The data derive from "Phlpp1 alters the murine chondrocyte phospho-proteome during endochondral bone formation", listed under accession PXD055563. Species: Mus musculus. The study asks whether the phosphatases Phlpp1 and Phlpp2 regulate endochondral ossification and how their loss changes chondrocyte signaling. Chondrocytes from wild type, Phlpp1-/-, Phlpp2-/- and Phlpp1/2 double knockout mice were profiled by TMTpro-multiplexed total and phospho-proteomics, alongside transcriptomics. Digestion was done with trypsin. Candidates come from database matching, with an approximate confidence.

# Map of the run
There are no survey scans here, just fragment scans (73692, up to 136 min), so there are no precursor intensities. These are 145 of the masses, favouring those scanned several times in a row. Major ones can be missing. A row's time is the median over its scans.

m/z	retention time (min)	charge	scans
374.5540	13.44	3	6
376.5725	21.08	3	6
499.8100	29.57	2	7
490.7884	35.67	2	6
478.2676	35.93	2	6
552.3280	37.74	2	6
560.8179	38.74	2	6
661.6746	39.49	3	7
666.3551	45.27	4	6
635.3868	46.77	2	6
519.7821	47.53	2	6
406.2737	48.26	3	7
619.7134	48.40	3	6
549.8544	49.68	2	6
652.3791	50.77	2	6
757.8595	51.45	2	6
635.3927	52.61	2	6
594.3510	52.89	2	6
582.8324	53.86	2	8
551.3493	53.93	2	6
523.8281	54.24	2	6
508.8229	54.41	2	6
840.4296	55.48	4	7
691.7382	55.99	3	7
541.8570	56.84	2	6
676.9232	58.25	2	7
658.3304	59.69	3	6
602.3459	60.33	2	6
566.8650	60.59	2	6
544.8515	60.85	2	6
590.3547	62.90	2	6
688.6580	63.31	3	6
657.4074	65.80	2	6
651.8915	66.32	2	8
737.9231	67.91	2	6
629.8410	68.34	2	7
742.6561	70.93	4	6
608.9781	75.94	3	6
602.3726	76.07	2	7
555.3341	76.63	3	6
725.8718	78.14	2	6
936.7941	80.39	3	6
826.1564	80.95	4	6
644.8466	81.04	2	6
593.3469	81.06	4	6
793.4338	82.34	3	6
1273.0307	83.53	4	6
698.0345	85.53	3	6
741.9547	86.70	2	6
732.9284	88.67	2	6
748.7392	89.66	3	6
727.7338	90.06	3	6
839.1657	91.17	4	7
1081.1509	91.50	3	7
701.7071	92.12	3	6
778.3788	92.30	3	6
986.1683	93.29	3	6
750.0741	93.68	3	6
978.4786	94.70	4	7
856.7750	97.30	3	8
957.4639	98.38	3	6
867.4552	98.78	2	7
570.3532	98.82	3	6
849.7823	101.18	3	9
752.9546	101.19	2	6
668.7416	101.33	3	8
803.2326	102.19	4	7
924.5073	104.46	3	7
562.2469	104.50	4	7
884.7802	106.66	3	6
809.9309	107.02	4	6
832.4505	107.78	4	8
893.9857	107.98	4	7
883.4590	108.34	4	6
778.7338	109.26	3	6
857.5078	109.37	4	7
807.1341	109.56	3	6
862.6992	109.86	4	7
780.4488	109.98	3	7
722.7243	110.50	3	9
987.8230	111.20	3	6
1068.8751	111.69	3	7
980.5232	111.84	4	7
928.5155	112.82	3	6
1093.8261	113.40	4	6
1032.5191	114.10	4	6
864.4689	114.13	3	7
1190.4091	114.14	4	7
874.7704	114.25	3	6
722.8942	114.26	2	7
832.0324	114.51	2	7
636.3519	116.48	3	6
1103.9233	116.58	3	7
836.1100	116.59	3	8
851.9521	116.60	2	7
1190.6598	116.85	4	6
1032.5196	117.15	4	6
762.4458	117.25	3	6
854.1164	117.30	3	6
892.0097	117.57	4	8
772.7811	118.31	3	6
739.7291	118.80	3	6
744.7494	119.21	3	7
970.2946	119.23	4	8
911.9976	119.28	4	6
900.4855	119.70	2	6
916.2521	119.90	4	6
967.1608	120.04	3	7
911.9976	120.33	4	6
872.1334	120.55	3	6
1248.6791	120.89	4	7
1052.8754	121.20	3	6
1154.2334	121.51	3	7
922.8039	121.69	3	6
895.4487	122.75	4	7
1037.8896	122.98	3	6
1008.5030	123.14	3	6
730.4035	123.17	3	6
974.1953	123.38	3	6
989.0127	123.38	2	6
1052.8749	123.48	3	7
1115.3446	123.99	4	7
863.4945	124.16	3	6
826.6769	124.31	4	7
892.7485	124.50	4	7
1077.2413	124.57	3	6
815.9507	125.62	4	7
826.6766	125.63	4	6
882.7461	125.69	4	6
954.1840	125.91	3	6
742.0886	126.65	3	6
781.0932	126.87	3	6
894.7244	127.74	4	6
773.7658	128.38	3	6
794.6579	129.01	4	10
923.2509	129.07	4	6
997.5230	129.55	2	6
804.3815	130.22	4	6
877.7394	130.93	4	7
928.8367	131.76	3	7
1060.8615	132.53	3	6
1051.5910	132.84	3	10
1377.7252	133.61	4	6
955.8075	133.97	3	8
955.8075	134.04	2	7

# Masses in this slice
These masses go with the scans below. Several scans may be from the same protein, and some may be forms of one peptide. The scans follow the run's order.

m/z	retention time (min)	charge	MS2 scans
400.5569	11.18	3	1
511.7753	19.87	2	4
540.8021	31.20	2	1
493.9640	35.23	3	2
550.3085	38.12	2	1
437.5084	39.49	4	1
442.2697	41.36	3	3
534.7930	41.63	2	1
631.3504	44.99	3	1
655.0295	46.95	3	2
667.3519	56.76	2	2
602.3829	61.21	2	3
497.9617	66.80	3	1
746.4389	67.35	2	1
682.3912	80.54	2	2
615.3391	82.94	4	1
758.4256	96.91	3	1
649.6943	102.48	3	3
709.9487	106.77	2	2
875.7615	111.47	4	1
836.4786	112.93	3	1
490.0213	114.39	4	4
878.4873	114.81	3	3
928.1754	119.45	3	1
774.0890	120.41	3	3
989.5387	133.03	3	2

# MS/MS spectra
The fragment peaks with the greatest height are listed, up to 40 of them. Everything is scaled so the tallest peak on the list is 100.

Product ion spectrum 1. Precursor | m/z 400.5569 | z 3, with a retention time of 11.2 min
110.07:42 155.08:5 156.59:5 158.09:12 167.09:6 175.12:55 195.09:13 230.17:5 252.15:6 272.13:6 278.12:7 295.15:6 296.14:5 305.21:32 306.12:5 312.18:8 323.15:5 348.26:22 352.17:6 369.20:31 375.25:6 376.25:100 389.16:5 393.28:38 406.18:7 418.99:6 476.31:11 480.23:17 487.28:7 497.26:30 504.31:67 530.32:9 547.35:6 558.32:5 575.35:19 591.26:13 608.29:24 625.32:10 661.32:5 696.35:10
Assignment: [TMTpro]-AQAQQGHR
Chance of being right: 99%
From: Ribosomal RNA processing protein 36 homolog (Rrp36, Q3UFY0)
Peak labels: 376.25 (b1), 504.31 (b2), 175.12 (y1), 110.07 (immonium H), 305.21 (whole tag), 369.20 (y3), 497.26 (y4), 608.29 (y5-17), 348.26 (a1), 575.35 (b3), 480.23 (y4-17), 195.09 (internal GH), 158.09 (y1-17), 476.31 (a2), 625.32 (y5), 696.35 (y6), 312.18 (y2), 487.28 (b2-17), 547.35 (a3), 352.17 (y3-17), 295.15 (y2-17), 167.09 (internal GH-28), 558.32 (b3-17), 156.59 (y2^2), 323.15 (internal QGH)

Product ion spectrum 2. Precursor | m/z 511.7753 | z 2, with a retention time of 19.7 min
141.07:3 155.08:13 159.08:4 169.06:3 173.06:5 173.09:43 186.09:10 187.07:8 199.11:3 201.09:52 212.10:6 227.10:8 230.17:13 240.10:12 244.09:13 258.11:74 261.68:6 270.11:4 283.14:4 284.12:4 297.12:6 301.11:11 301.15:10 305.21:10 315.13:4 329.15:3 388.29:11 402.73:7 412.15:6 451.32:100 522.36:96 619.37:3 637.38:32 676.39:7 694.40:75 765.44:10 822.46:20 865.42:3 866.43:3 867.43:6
Assignment: AEGAGDAK[TMTpro]
Chance of being right: 99%
From: Non-histone chromosomal protein HMG-17 (Hmgn2, P09602)
Peak labels: 451.32 (y1), 522.36 (y2), 694.40 (y4), 258.11 (b3), 201.09 (b2), 173.09 (a2), 637.38 (y3), 822.46 (y6), 244.09 (internal AGD), 240.10 (b3-18), 301.11 (internal GAGD), 765.44 (y5), 305.21 (whole tag), 301.15 (a4), 186.09 (internal GAG), 187.07 (internal EG), 676.39 (y4-18), 402.73 (y6-18^2), 173.06 (internal GD), 315.13 (internal EGAG), 159.08 (internal EG-28), 329.15 (b4), 619.37 (y3-18), 169.06 (internal EG-18)

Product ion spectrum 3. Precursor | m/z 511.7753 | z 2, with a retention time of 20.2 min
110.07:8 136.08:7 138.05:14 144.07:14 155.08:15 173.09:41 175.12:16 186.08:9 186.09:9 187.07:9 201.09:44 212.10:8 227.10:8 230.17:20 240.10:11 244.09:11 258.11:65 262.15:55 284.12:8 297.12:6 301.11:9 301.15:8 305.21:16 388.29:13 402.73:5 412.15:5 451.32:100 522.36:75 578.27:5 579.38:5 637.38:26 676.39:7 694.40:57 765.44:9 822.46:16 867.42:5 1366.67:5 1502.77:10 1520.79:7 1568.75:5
The same precursor as scan 2. Recurring here: scan 2's b2, b3, y1, y2, y3, y4, y5 and y6.
Assignment: AEGAGDAK[TMTpro]
Chance of being right: 99%
From: Non-histone chromosomal protein HMG-17 (Hmgn2, P09602)
Peak labels: 451.32 (y1), 522.36 (y2), 258.11 (b3), 694.40 (y4), 201.09 (b2), 173.09 (a2), 637.38 (y3), 305.21 (whole tag), 822.46 (y6), 244.09 (internal AGD), 240.10 (b3-18), 186.09 (internal GAG), 187.07 (internal EG), 765.44 (y5), 301.11 (internal GAGD), 676.39 (y4-18), 402.73 (y6-18^2)

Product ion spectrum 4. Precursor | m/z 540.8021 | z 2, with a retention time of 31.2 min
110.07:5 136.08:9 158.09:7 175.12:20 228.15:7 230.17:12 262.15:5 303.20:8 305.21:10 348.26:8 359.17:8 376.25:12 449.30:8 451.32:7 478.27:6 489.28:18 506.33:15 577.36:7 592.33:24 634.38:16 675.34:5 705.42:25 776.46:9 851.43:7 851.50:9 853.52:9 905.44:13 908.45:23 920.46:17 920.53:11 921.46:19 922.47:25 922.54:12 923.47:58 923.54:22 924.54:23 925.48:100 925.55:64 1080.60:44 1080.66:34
Assignment: [TMTpro]-TGELNSR
Chance of being right: 99%
From: Antigen peptide transporter 2 (Tap2, P36371)
Peak labels: 1080.60 (p), 592.33 (b3), 175.12 (y1), 489.28 (y4), 305.21 (whole tag), 359.17 (y3-17), 158.09 (y1-17), 262.15 (y2), 675.34 (y6)

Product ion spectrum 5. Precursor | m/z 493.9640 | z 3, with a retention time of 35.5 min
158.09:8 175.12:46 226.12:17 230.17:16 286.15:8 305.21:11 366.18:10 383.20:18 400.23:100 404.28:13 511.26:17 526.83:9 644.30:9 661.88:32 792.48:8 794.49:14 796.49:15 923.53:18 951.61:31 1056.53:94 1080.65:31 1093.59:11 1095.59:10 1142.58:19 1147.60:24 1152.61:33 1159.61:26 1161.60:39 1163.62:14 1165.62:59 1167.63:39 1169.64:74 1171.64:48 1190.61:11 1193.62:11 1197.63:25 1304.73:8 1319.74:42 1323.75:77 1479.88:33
Assignment: [TMTpro]-VK[TMTpro]DEPQR
Chance of being right: 99%
From: Non-histone chromosomal protein HMG-17 (Hmgn2, P09602)
Peak labels: 400.23 (y3), 175.12 (y1), 1479.88 (p), 1080.65 (b4), 951.61 (b3), 383.20 (y3-17), 511.26 (y4-18), 404.28 (b1), 305.21 (whole tag), 644.30 (y5), 286.15 (y2-17), 158.09 (y1-17)

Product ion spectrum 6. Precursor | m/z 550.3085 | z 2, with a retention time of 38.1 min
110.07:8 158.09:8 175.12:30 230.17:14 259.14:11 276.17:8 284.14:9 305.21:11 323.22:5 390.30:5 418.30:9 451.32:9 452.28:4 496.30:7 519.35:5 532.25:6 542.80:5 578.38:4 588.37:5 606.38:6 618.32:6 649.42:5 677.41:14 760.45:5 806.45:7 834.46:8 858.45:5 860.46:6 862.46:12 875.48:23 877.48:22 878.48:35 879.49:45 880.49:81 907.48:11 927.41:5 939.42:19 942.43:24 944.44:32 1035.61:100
Assignment: [TMTpro]-LTSAM[Oxidation]TR
Chance of being right: 99%
From: Rho guanine nucleotide exchange factor 1 (Arhgef1, Q61210)
Peak labels: 175.12 (y1), 677.41 (b4), 259.14 (y2-17), 907.48 (b6-18), 305.21 (whole tag), 418.30 (b1), 158.09 (y1-17), 276.17 (y2), 806.45 (b5-18), 606.38 (b3), 618.32 (y6-64), 760.45 (b5-64), 390.30 (a1), 519.35 (b2), 588.37 (b3-18), 649.42 (a4), 578.38 (a3)

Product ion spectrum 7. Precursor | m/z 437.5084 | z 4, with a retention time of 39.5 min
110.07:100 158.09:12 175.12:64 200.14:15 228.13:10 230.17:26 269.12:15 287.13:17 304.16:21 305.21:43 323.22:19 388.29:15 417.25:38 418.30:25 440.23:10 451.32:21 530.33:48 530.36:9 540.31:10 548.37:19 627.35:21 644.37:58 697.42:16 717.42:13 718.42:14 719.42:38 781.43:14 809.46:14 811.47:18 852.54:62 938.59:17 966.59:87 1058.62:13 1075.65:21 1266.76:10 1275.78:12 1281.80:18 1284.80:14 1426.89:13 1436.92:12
Assignment: [TMTpro]-K[TMTpro]DNHNLIER
Chance of being right: 99%
From: Transcription factor E3 (Tfe3, Q64092) (or a close relative)
Peak labels: 110.07 (immonium H), 966.59 (b3), 175.12 (y1), 852.54 (b2), 644.37 (y5), 530.33 (y4), 305.21 (whole tag), 417.25 (y3), 627.35 (y5-17), 304.16 (y2), 938.59 (a3), 287.13 (y2-17), 200.14 (internal NL-28), 781.43 (y6), 158.09 (y1-17), 228.13 (internal NL)

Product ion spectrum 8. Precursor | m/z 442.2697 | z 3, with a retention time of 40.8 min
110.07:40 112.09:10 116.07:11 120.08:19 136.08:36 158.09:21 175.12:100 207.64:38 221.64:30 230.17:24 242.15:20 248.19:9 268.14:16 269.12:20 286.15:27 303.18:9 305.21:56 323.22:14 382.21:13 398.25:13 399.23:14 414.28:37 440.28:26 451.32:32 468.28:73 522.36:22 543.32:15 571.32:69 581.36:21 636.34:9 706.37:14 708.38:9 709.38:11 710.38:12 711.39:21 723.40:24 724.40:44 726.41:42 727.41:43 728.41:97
Assignment: unassigned

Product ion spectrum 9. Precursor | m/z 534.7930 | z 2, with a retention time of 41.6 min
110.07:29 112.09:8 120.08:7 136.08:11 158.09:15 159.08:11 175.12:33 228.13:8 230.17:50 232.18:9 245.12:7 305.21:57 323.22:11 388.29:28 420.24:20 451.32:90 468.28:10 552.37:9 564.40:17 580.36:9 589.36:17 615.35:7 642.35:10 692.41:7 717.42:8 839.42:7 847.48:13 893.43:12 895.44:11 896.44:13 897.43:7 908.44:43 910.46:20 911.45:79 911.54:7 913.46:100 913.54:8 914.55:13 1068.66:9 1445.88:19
Assignment: [TMTpro]-GGLGMSSR
Chance of being right: 85%
From: Rho guanine nucleotide exchange factor 1 (Arhgef1, Q61210)
Peak labels: 305.21 (whole tag), 175.12 (y1), 589.36 (b4), 158.09 (y1-17), 112.09 (immonium R-17), 245.12 (y2-17)

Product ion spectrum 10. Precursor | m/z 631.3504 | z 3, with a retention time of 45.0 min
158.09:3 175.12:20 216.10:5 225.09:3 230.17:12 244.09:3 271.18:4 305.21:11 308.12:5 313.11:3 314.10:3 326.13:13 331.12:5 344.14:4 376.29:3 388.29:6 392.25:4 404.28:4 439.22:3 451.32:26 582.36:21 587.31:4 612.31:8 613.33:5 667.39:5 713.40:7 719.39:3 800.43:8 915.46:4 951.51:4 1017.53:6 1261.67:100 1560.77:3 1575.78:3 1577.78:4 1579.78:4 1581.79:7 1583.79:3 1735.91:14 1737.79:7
Assignment: [TMTpro]-VEADEK[TMTpro]PGPADR
Chance of being right: 90%
From: a variant or close relative of Rho guanine nucleotide exchange factor 1 (Arhgef1, Q61210)
Peak labels: 175.12 (y1), 305.21 (whole tag), 612.31 (y6), 404.28 (b1), 719.39 (b4), 158.09 (y1-17), 376.29 (a1)

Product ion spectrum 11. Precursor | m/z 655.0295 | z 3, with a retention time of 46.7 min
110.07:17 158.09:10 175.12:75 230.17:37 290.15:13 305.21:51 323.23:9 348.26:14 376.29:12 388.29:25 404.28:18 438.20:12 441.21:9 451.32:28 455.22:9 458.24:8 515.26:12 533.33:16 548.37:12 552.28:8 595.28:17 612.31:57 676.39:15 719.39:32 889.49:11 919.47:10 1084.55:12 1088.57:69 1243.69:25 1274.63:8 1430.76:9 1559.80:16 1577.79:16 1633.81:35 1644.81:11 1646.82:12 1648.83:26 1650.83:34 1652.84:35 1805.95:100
Assignment: [TMTpro]-VEADAEK[TMTpro]PGPADR
Chance of being right: 99%
From: Rho guanine nucleotide exchange factor 1 (Arhgef1, Q61210)
Peak labels: 175.12 (y1), 612.31 (y6), 305.21 (whole tag), 719.39 (b4), 404.28 (b1), 595.28 (y6-17), 533.33 (b2), 1559.80 (y12), 676.39 (b7^2), 290.15 (y2), 376.29 (a1), 438.20 (internal PGPAD), 515.26 (y5), 919.47 (b6), 158.09 (y1-17), 441.21 (y4-17), 1430.76 (y11), 458.24 (y4)

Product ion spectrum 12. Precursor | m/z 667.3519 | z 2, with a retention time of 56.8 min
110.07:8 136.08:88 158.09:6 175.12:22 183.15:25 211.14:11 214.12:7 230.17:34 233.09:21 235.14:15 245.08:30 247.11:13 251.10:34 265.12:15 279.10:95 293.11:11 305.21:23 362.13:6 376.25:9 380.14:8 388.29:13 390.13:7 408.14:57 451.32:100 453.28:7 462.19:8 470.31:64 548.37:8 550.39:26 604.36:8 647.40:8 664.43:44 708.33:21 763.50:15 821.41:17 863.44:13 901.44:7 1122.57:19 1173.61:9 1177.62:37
Assignment: YDEYVNVK[TMTpro]
Chance of being right: 99%
From: Programmed cell death 6-interacting protein (Pdcd6ip, Q9WU78)
Peak labels: 451.32 (y1), 279.10 (b2), 136.08 (immonium Y), 408.14 (b3), 664.43 (y3), 251.10 (a2), 245.08 (internal DE), 550.39 (y2), 305.21 (whole tag), 265.12 (internal EY-28), 763.50 (y4), 293.11 (internal EY), 647.40 (y3-17), 380.14 (a3), 390.13 (b3-18), 214.12 (internal VN)

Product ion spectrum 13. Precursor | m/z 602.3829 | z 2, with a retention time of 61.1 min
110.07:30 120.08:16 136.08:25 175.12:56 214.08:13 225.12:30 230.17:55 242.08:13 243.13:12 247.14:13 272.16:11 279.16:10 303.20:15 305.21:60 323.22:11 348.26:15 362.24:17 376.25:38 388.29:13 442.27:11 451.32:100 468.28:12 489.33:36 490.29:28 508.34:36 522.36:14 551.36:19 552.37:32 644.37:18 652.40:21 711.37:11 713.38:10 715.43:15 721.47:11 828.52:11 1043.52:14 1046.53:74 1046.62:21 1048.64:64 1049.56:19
Assignment: not identified

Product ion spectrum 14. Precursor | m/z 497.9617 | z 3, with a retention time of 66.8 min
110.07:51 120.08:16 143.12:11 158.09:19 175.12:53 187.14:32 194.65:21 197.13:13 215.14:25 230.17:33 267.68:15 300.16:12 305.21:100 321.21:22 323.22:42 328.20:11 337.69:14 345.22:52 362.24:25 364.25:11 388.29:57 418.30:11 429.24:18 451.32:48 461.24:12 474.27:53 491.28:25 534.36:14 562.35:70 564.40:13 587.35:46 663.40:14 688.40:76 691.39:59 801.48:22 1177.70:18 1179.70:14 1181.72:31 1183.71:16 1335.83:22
Assignment: K[TMTpro]EELTLEGIR
Chance of being right: 80%
Next best: [TMTpro]-KEELTLEGIR (prob. 15%)
The doubt is over which residue is modified.
From: Eukaryotic initiation factor 4A-I (Eif4a1, P60843)
Peak labels (best match): 305.21 (whole tag), 688.40 (y6), 562.35 (b2), 691.39 (b3), 175.12 (y1), 474.27 (y4), 345.22 (y3), 587.35 (y5), 187.14 (internal LT-28), 215.14 (internal LT), 801.48 (y7), 158.09 (y1-17), 663.40 (a3), 534.36 (a2), 197.13 (internal LT-18), 300.16 (internal LEG), 328.20 (y3-17)

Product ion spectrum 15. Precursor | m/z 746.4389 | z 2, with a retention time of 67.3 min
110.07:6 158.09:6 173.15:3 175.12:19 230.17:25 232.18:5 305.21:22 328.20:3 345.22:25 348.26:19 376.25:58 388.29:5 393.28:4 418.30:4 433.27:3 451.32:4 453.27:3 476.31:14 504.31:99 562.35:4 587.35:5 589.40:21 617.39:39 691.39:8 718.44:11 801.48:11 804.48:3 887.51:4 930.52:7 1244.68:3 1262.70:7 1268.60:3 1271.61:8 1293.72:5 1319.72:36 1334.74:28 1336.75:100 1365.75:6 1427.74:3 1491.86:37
Assignment: [TMTpro]-KEELTLEGIR
Chance of being right: 85%
From: Eukaryotic initiation factor 4A-I (Eif4a1, P60843)
Peak labels: 1491.86 (p), 345.22 (y3), 305.21 (whole tag), 175.12 (y1), 801.48 (y7), 691.39 (b3), 930.52 (y8), 158.09 (y1-17), 587.35 (y5), 562.35 (b2), 887.51 (b5-18), 328.20 (y3-17), 453.27 (b5^2), 804.48 (b4)

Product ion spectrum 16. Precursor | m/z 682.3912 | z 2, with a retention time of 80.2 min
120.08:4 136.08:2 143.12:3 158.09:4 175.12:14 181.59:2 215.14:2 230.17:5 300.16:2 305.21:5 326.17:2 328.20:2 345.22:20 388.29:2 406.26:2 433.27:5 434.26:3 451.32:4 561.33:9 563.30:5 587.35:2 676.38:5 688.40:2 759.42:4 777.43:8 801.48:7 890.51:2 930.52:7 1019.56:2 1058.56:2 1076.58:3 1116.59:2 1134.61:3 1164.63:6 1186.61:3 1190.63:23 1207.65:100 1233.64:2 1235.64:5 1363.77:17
Relative to scan 15, the neutral mass is about 128.10 Da lighter. Shared peaks include scan 15's y1, y3, y5, y7 and y8. Moved by the same mass: that scan's b2 to 434.26 (b1 here), b3 to 563.30 (b2 here), b4 to 676.38 (b3 here).
Assignment: [TMTpro]-EELTLEGIR
Chance of being right: 99%
From: Eukaryotic initiation factor 4A-I (Eif4a1, P60843)
Peak labels: 345.22 (y3), 1363.77 (p), 175.12 (y1), 777.43 (b4), 801.48 (y7), 930.52 (y8), 305.21 (whole tag), 563.30 (b2), 676.38 (b3), 158.09 (y1-17), 759.42 (b4-18), 434.26 (b1), 1076.58 (b7), 1019.56 (b6), 890.51 (b5), 688.40 (y6), 328.20 (y3-17), 587.35 (y5), 406.26 (a1), 1058.56 (b7-18), 300.16 (internal LEG)

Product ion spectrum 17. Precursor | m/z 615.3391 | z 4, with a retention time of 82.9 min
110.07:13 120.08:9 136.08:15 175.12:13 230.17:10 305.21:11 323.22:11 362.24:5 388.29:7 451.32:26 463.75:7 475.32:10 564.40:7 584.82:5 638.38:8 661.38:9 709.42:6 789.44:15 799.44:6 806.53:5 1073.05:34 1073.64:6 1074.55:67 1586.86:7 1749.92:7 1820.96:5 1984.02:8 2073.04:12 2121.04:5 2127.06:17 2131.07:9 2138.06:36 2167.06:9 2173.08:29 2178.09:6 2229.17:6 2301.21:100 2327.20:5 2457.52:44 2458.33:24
Assignment: [TMTpro]-GIYAYGFEK[TMTpro]PSAIQQR plus a sodium ion in place of a proton (+21.982 Da), site not determined
Chance of being right: 40%
From: Eukaryotic initiation factor 4A-I (Eif4a1, P60843) (or a close relative), if the peptide is right
Peak labels: 2458.33 (p), 136.08 (immonium Y), 175.12 (y1), 305.21 (whole tag), 475.32 (b2), 120.08 (immonium F), 638.38 (b3), 1984.02 (y14), 1749.92 (y12), 1586.86 (y11), 709.42 (b4), 799.44 (y7), 1820.96 (y13), 362.24 (b1)

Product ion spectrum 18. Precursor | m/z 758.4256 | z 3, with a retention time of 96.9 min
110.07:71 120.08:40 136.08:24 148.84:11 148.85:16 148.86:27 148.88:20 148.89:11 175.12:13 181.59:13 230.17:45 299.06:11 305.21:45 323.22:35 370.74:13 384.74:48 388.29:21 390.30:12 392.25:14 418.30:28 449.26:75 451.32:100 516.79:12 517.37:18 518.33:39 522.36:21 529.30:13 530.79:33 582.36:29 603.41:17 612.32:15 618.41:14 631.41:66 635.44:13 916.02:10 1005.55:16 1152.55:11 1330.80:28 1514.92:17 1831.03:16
Assignment: [TMTpro]-VNIHEYYLGNMLAK[TMTpro]
Chance of being right: 99%
From: Endoplasmic reticulum lectin 1 (Erlec1, Q8VEH8)
Peak labels: 451.32 (y1), 449.26 (b5^2), 110.07 (immonium H), 631.41 (b3), 384.74 (b4^2), 305.21 (whole tag), 518.33 (b2), 530.79 (b6^2), 136.08 (immonium Y), 522.36 (y2), 603.41 (a3), 612.32 (b7^2), 618.41 (y3-17), 635.44 (y3)

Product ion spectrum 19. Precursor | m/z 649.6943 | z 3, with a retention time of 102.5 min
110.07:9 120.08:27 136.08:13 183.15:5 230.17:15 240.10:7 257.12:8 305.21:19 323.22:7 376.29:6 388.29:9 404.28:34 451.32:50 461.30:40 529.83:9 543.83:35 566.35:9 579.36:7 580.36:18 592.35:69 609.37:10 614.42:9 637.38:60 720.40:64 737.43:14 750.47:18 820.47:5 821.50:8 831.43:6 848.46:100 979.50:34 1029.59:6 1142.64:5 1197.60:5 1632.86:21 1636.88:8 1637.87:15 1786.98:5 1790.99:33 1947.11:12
Assignment: [TMTpro]-VGMQQMFALGEK[TMTpro]
Chance of being right: 99%
From: Lysophosphatidic acid phosphatase type 6 (Acp6, Q8BP40)
Peak labels: 848.46 (b5), 592.35 (b3), 720.40 (b4), 637.38 (y3), 451.32 (y1), 461.30 (b2), 979.50 (b6), 404.28 (b1), 120.08 (immonium F), 305.21 (whole tag), 580.36 (y2), 750.47 (y4), 257.12 (internal QQ), 821.50 (y5), 376.29 (a1), 831.43 (b5-17), 820.47 (a5), 1197.60 (b8)

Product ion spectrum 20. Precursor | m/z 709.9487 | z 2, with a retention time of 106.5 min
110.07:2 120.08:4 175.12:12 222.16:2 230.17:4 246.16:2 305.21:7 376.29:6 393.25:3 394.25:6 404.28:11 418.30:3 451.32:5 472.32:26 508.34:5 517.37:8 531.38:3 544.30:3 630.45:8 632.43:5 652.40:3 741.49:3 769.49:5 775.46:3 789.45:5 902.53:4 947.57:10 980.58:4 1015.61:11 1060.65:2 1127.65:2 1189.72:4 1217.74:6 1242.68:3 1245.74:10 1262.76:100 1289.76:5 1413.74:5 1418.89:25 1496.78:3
Assignment: [TMTpro]-VLITTDLLAR
Chance of being right: 99%
From: Eukaryotic initiation factor 4A-I (Eif4a1, P60843) (or a close relative)
Peak labels: 472.32 (y4), 1418.89 (p), 175.12 (y1), 1015.61 (y9), 404.28 (b1), 947.57 (b6), 517.37 (b2), 630.45 (b3), 305.21 (whole tag), 376.29 (a1), 789.45 (y7), 902.53 (y8), 246.16 (y2), 1060.65 (b7)

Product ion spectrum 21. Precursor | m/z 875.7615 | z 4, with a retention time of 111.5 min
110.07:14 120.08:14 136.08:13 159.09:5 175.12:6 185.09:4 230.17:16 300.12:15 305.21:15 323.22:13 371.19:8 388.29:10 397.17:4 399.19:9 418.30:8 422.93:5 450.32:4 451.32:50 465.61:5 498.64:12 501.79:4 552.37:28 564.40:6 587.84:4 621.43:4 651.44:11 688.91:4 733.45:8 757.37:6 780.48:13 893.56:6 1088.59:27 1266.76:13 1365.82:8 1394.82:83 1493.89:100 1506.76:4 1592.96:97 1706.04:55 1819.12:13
Assignment: [TMTpro]-K[TMTpro]LNSNTQVVLLSATMPSDVLEVTK[TMTpro]
Chance of being right: 90%
From: Eukaryotic initiation factor 4A-I (Eif4a1, P60843)
Peak labels: 1493.89 (b8), 1592.96 (b9), 1394.82 (b7), 1706.04 (b10), 451.32 (y1), 552.37 (y2), 305.21 (whole tag), 300.12 (internal PSD), 1819.12 (b11), 780.48 (y4), 1266.76 (b6), 651.44 (y3), 399.19 (internal PSDV), 893.56 (y5), 185.09 (internal PS), 688.91 (b7-18^2)

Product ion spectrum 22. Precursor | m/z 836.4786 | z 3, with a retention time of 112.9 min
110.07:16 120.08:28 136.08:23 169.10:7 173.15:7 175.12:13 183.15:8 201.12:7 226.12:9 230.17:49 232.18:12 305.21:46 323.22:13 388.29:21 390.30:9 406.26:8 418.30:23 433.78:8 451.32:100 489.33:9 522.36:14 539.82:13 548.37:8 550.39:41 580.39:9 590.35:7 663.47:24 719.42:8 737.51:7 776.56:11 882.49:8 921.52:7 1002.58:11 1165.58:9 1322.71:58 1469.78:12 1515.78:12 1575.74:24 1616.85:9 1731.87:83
Assignment: [TMTpro]-K[TMTpro]EPDEDFFDILVK[TMTpro]
Chance of being right: 99%
From: G-protein-signaling modulator 2 (Gpsm2, Q8VDU0)
Peak labels: 451.32 (y1), 1731.87 (b9), 1322.71 (b6), 305.21 (whole tag), 550.39 (y2), 120.08 (immonium F), 663.47 (y3), 539.82 (b4^2), 1469.78 (b7), 776.56 (y4), 1616.85 (b8), 433.78 (b2^2), 737.51 (b1)

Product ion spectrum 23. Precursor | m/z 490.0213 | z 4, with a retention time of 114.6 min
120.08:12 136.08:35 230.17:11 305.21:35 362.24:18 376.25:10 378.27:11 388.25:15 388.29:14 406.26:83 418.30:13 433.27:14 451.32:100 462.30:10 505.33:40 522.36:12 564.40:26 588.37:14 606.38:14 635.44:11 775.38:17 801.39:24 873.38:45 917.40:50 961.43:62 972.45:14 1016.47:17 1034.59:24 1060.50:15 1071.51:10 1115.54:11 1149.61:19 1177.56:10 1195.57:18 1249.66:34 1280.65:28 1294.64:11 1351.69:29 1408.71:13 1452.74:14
Assignment: [TMTpro]-TVTAMDVVYALK[TMTpro] plus a calcium ion in place of two protons (+37.947 Da), site not determined
Chance of being right: 90%
From: Histone H4 (H4c1, P62806)
Peak labels: 451.32 (y1), 406.26 (b1), 961.43 (b6), 505.33 (b2), 305.21 (whole tag), 136.08 (immonium Y), 1351.69 (y9), 1280.65 (y8), 564.40 (y2), 1149.61 (y7), 1060.50 (b7), 588.37 (b3-18), 606.38 (b3), 1452.74 (y10), 635.44 (y3), 378.27 (a1)

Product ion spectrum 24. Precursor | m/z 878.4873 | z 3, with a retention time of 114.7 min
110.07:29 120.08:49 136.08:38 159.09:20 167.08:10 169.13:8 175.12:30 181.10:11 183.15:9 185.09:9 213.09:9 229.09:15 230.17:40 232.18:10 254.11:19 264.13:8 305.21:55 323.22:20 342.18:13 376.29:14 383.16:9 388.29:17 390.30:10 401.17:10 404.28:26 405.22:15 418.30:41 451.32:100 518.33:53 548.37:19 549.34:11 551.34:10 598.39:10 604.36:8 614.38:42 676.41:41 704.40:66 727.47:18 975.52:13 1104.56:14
Assignment: [TMTpro]-VNWP[Oxidation]GTEFSLPTTGVLYK[TMTpro]
Chance of being right: 40%
From: Endoplasmic reticulum lectin 1 (Erlec1, Q8VEH8), if the peptide is right
Peak labels: 451.32 (y1), 704.40 (b3), 305.21 (whole tag), 518.33 (b2), 120.08 (immonium F), 614.38 (y2), 676.41 (a3), 136.08 (immonium Y), 404.28 (b1), 159.09 (immonium W), 727.47 (y3), 1104.56 (b7), 376.29 (a1), 975.52 (b6), 401.17 (internal P[Oxidation]GTE)

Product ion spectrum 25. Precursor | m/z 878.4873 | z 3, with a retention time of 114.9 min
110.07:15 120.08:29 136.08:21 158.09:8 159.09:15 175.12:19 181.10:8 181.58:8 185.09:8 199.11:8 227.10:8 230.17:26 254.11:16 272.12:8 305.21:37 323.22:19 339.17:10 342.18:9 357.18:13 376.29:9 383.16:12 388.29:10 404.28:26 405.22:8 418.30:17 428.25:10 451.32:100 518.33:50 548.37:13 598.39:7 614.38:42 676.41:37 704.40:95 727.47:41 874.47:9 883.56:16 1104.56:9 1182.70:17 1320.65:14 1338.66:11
Assignment: [TMTpro]-VNWP[Oxidation]GTEFSLPTTGVLYK[TMTpro]
Chance of being right: 75%
From: Endoplasmic reticulum lectin 1 (Erlec1, Q8VEH8), if the peptide is right
Peak labels: 451.32 (y1), 704.40 (b3), 518.33 (b2), 614.38 (y2), 727.47 (y3), 305.21 (whole tag), 676.41 (a3), 120.08 (immonium F), 404.28 (b1), 136.08 (immonium Y), 1182.70 (y8), 254.11 (internal P[Oxidation]GT-18), 883.56 (y5), 159.09 (immonium W), 1320.65 (b9-18), 357.18 (internal PTTG), 1338.66 (b9), 376.29 (a1), 874.47 (b5), 1104.56 (b7), 181.10 (internal PT-18), 199.11 (internal PT), 272.12 (internal P[Oxidation]GT)

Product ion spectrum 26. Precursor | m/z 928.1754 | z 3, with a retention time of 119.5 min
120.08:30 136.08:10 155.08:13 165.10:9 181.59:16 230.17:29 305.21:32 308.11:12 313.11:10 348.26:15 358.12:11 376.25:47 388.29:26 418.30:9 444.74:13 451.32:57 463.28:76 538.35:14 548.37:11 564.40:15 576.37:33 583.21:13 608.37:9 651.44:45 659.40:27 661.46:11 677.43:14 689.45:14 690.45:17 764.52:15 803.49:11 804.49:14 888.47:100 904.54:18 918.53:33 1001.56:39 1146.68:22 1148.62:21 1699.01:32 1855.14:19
Assignment: [TMTpro]-ASPVNDIFC[Carbamidomethyl]QSLPGSPFK[TMTpro]PL
Chance of being right: 90%
From: Endoplasmic reticulum lectin 1 (Erlec1, Q8VEH8)
Peak labels: 888.47 (b6), 463.28 (b2), 376.25 (b1), 1001.56 (b7), 918.53 (internal PGSPFK[TMTpro]), 305.21 (whole tag), 120.08 (immonium F), 659.40 (b4), 1146.68 (y8), 1148.62 (b8), 348.26 (a1), 677.43 (internal PFK[TMTpro]), 155.08 (internal PG), 308.11 (internal FC[Carbamidomethyl]), 661.46 (y3)

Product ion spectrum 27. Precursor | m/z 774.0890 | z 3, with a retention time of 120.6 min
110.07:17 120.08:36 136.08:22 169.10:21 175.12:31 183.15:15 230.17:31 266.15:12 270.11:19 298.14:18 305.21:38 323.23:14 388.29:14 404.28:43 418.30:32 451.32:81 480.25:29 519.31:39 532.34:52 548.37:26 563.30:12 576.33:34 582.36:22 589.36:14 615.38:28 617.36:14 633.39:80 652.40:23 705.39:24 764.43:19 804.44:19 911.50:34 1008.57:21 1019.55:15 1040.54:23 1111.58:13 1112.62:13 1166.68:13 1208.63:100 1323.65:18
Assignment: [TMTpro]-VQTPPAVDPAEFFVLTER
Chance of being right: 99%
From: Small ribosomal subunit protein mS26 (Mrps26, Q80ZS3)
Peak labels: 1208.63 (y10), 633.39 (b3), 532.34 (b2), 404.28 (b1), 305.21 (whole tag), 120.08 (immonium F), 911.50 (y7), 175.12 (y1), 480.25 (internal PPAVD), 615.38 (b3-18), 1040.54 (y8), 169.10 (internal PA), 764.43 (y6), 298.14 (internal PAE), 1323.65 (y11), 617.36 (y5), 1111.58 (y9), 1112.62 (b8), 266.15 (internal PPA)

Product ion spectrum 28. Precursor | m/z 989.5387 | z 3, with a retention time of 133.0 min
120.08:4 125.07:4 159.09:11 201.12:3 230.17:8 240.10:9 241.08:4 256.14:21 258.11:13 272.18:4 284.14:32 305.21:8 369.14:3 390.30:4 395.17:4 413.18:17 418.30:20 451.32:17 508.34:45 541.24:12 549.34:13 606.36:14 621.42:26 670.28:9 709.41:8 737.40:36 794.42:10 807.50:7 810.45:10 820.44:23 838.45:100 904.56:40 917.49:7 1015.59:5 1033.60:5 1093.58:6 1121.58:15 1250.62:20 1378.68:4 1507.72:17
Assignment: [TMTpro]-LMGMTPWEQELSLLEPWIGK[TMTpro]
Chance of being right: 99%
From: Rho guanine nucleotide exchange factor 1 (Arhgef1, Q61210)
Peak labels: 838.45 (b5), 508.34 (y2), 904.56 (y5), 737.40 (b4), 284.14 (internal PW), 621.42 (y3), 820.44 (b5-18), 256.14 (internal PW-28), 1250.62 (b8), 418.30 (b1), 1507.72 (b10), 451.32 (y1), 413.18 (internal PWE), 1121.58 (b7), 606.36 (b3), 549.34 (b2), 258.11 (internal EQ), 541.24 (internal PWEQ), 159.09 (immonium W), 810.45 (a5), 240.10 (internal EQ-18), 670.28 (internal PWEQE), 305.21 (whole tag), 709.41 (a4), 807.50 (y4), 917.49 (b6-18), 1093.58 (a7), 1015.59 (y6-18), 1033.60 (y6), 1378.68 (b9), 390.30 (a1), 395.17 (internal PWE-18), 201.12 (internal LS)

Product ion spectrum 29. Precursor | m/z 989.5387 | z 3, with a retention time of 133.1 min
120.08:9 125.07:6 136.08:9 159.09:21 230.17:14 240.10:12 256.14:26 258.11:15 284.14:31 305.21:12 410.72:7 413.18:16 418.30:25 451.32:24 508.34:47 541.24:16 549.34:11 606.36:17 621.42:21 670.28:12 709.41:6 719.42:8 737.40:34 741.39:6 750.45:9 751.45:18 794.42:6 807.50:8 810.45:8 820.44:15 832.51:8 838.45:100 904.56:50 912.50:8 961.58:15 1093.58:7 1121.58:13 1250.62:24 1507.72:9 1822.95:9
Same precursor as scan 28 and at about the same time. Shared peaks include scan 28's b7, b8, b10, y1, y2, y3, y4 and y5.
Assignment: [TMTpro]-LMGMTPWEQELSLLEPWIGK[TMTpro]
Chance of being right: 99%
From: Rho guanine nucleotide exchange factor 1 (Arhgef1, Q61210)
Peak labels: 838.45 (b5), 904.56 (y5), 508.34 (y2), 737.40 (b4), 284.14 (internal PW), 256.14 (internal PW-28), 418.30 (b1), 451.32 (y1), 1250.62 (b8), 159.09 (immonium W), 621.42 (y3), 606.36 (b3), 541.24 (internal PWEQ), 413.18 (internal PWE), 258.11 (internal EQ), 820.44 (b5-18), 1121.58 (b7), 240.10 (internal EQ-18), 305.21 (whole tag), 670.28 (internal PWEQE), 549.34 (b2), 1507.72 (b10), 810.45 (a5), 807.50 (y4), 1093.58 (a7), 709.41 (a4)

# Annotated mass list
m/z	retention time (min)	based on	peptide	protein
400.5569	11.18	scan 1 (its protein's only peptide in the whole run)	[TMTpro]-AQAQQGHR	Rrp36 (rests on one peptide)
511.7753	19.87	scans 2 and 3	AEGAGDAK[TMTpro]	Hmgn2
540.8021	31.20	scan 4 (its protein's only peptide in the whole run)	[TMTpro]-TGELNSR	Tap2 (rests on one peptide)
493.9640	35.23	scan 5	[TMTpro]-VK[TMTpro]DEPQR	Hmgn2
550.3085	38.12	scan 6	[TMTpro]-LTSAM[Oxidation]TR	Arhgef1
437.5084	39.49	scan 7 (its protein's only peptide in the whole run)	[TMTpro]-K[TMTpro]DNHNLIER	Tfe3 (or a close relative) (rests on one peptide)
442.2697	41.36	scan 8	unknown	-
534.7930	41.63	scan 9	[TMTpro]-GGLGMSSR	Arhgef1
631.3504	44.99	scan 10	[TMTpro]-VEADEK[TMTpro]PGPADR	a variant or close relative of Arhgef1
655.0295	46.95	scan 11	[TMTpro]-VEADAEK[TMTpro]PGPADR	Arhgef1
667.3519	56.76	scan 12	YDEYVNVK[TMTpro]	Pdcd6ip
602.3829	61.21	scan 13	unknown	-
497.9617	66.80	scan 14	K[TMTpro]EELTLEGIR (site uncertain)	Eif4a1
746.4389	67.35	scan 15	[TMTpro]-KEELTLEGIR	Eif4a1
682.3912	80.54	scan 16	[TMTpro]-EELTLEGIR	Eif4a1
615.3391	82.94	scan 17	[TMTpro]-GIYAYGFEK[TMTpro]PSAIQQR, carrying a sodium ion in place of a proton (+21.982 Da) at an undetermined site (only a guess)	Eif4a1 (or a close relative), if the peptide is right
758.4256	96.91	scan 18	[TMTpro]-VNIHEYYLGNMLAK[TMTpro]	Erlec1
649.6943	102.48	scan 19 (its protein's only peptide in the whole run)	[TMTpro]-VGMQQMFALGEK[TMTpro]	Acp6 (rests on one peptide)
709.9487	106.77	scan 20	[TMTpro]-VLITTDLLAR	Eif4a1 (or a close relative)
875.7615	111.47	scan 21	[TMTpro]-K[TMTpro]LNSNTQVVLLSATMPSDVLEVTK[TMTpro]	Eif4a1
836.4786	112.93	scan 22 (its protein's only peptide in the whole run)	[TMTpro]-K[TMTpro]EPDEDFFDILVK[TMTpro]	Gpsm2 (rests on one peptide)
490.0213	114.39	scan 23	[TMTpro]-TVTAMDVVYALK[TMTpro] and a calcium ion in place of two protons (+37.947 Da), position not fixed by the fragments	H4c1
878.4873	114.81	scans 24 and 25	[TMTpro]-VNWP[Oxidation]GTEFSLPTTGVLYK[TMTpro] (uncertain)	Erlec1, if the peptide is right
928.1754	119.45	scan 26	[TMTpro]-ASPVNDIFC[Carbamidomethyl]QSLPGSPFK[TMTpro]PL	Erlec1
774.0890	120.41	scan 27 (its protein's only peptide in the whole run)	[TMTpro]-VQTPPAVDPAEFFVLTER	Mrps26 (rests on one peptide)
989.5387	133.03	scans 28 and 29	[TMTpro]-LMGMTPWEQELSLLEPWIGK[TMTpro]	Arhgef1

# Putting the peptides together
- Scans 2, 3 and 5: 2 peptides of Non-histone chromosomal protein HMG-17 (Hmgn2, P09602). These scans cover residues 17-23 and 83-90 of its 90 residues.
- Scans 6, 9, 10, 11, 28 and 29: 5 peptides of Rho guanine nucleotide exchange factor 1 (Arhgef1, Q61210) or of its close relatives.
- Scans 14, 15, 16, 20 and 21: 4 peptides of Eukaryotic initiation factor 4A-I (Eif4a1, P60843). These scans cover residues 202-225, 238-247 and 325-334 of its 406 residues. 1 of the peptides could also come from a close relative. Scan 17 may belong here too.
- Scans 18 and 26: 2 peptides of Endoplasmic reticulum lectin 1 (Erlec1, Q8VEH8). These scans cover residues 144-157 and 253-272 of its 483 residues. Scans 24 and 25 may belong here too.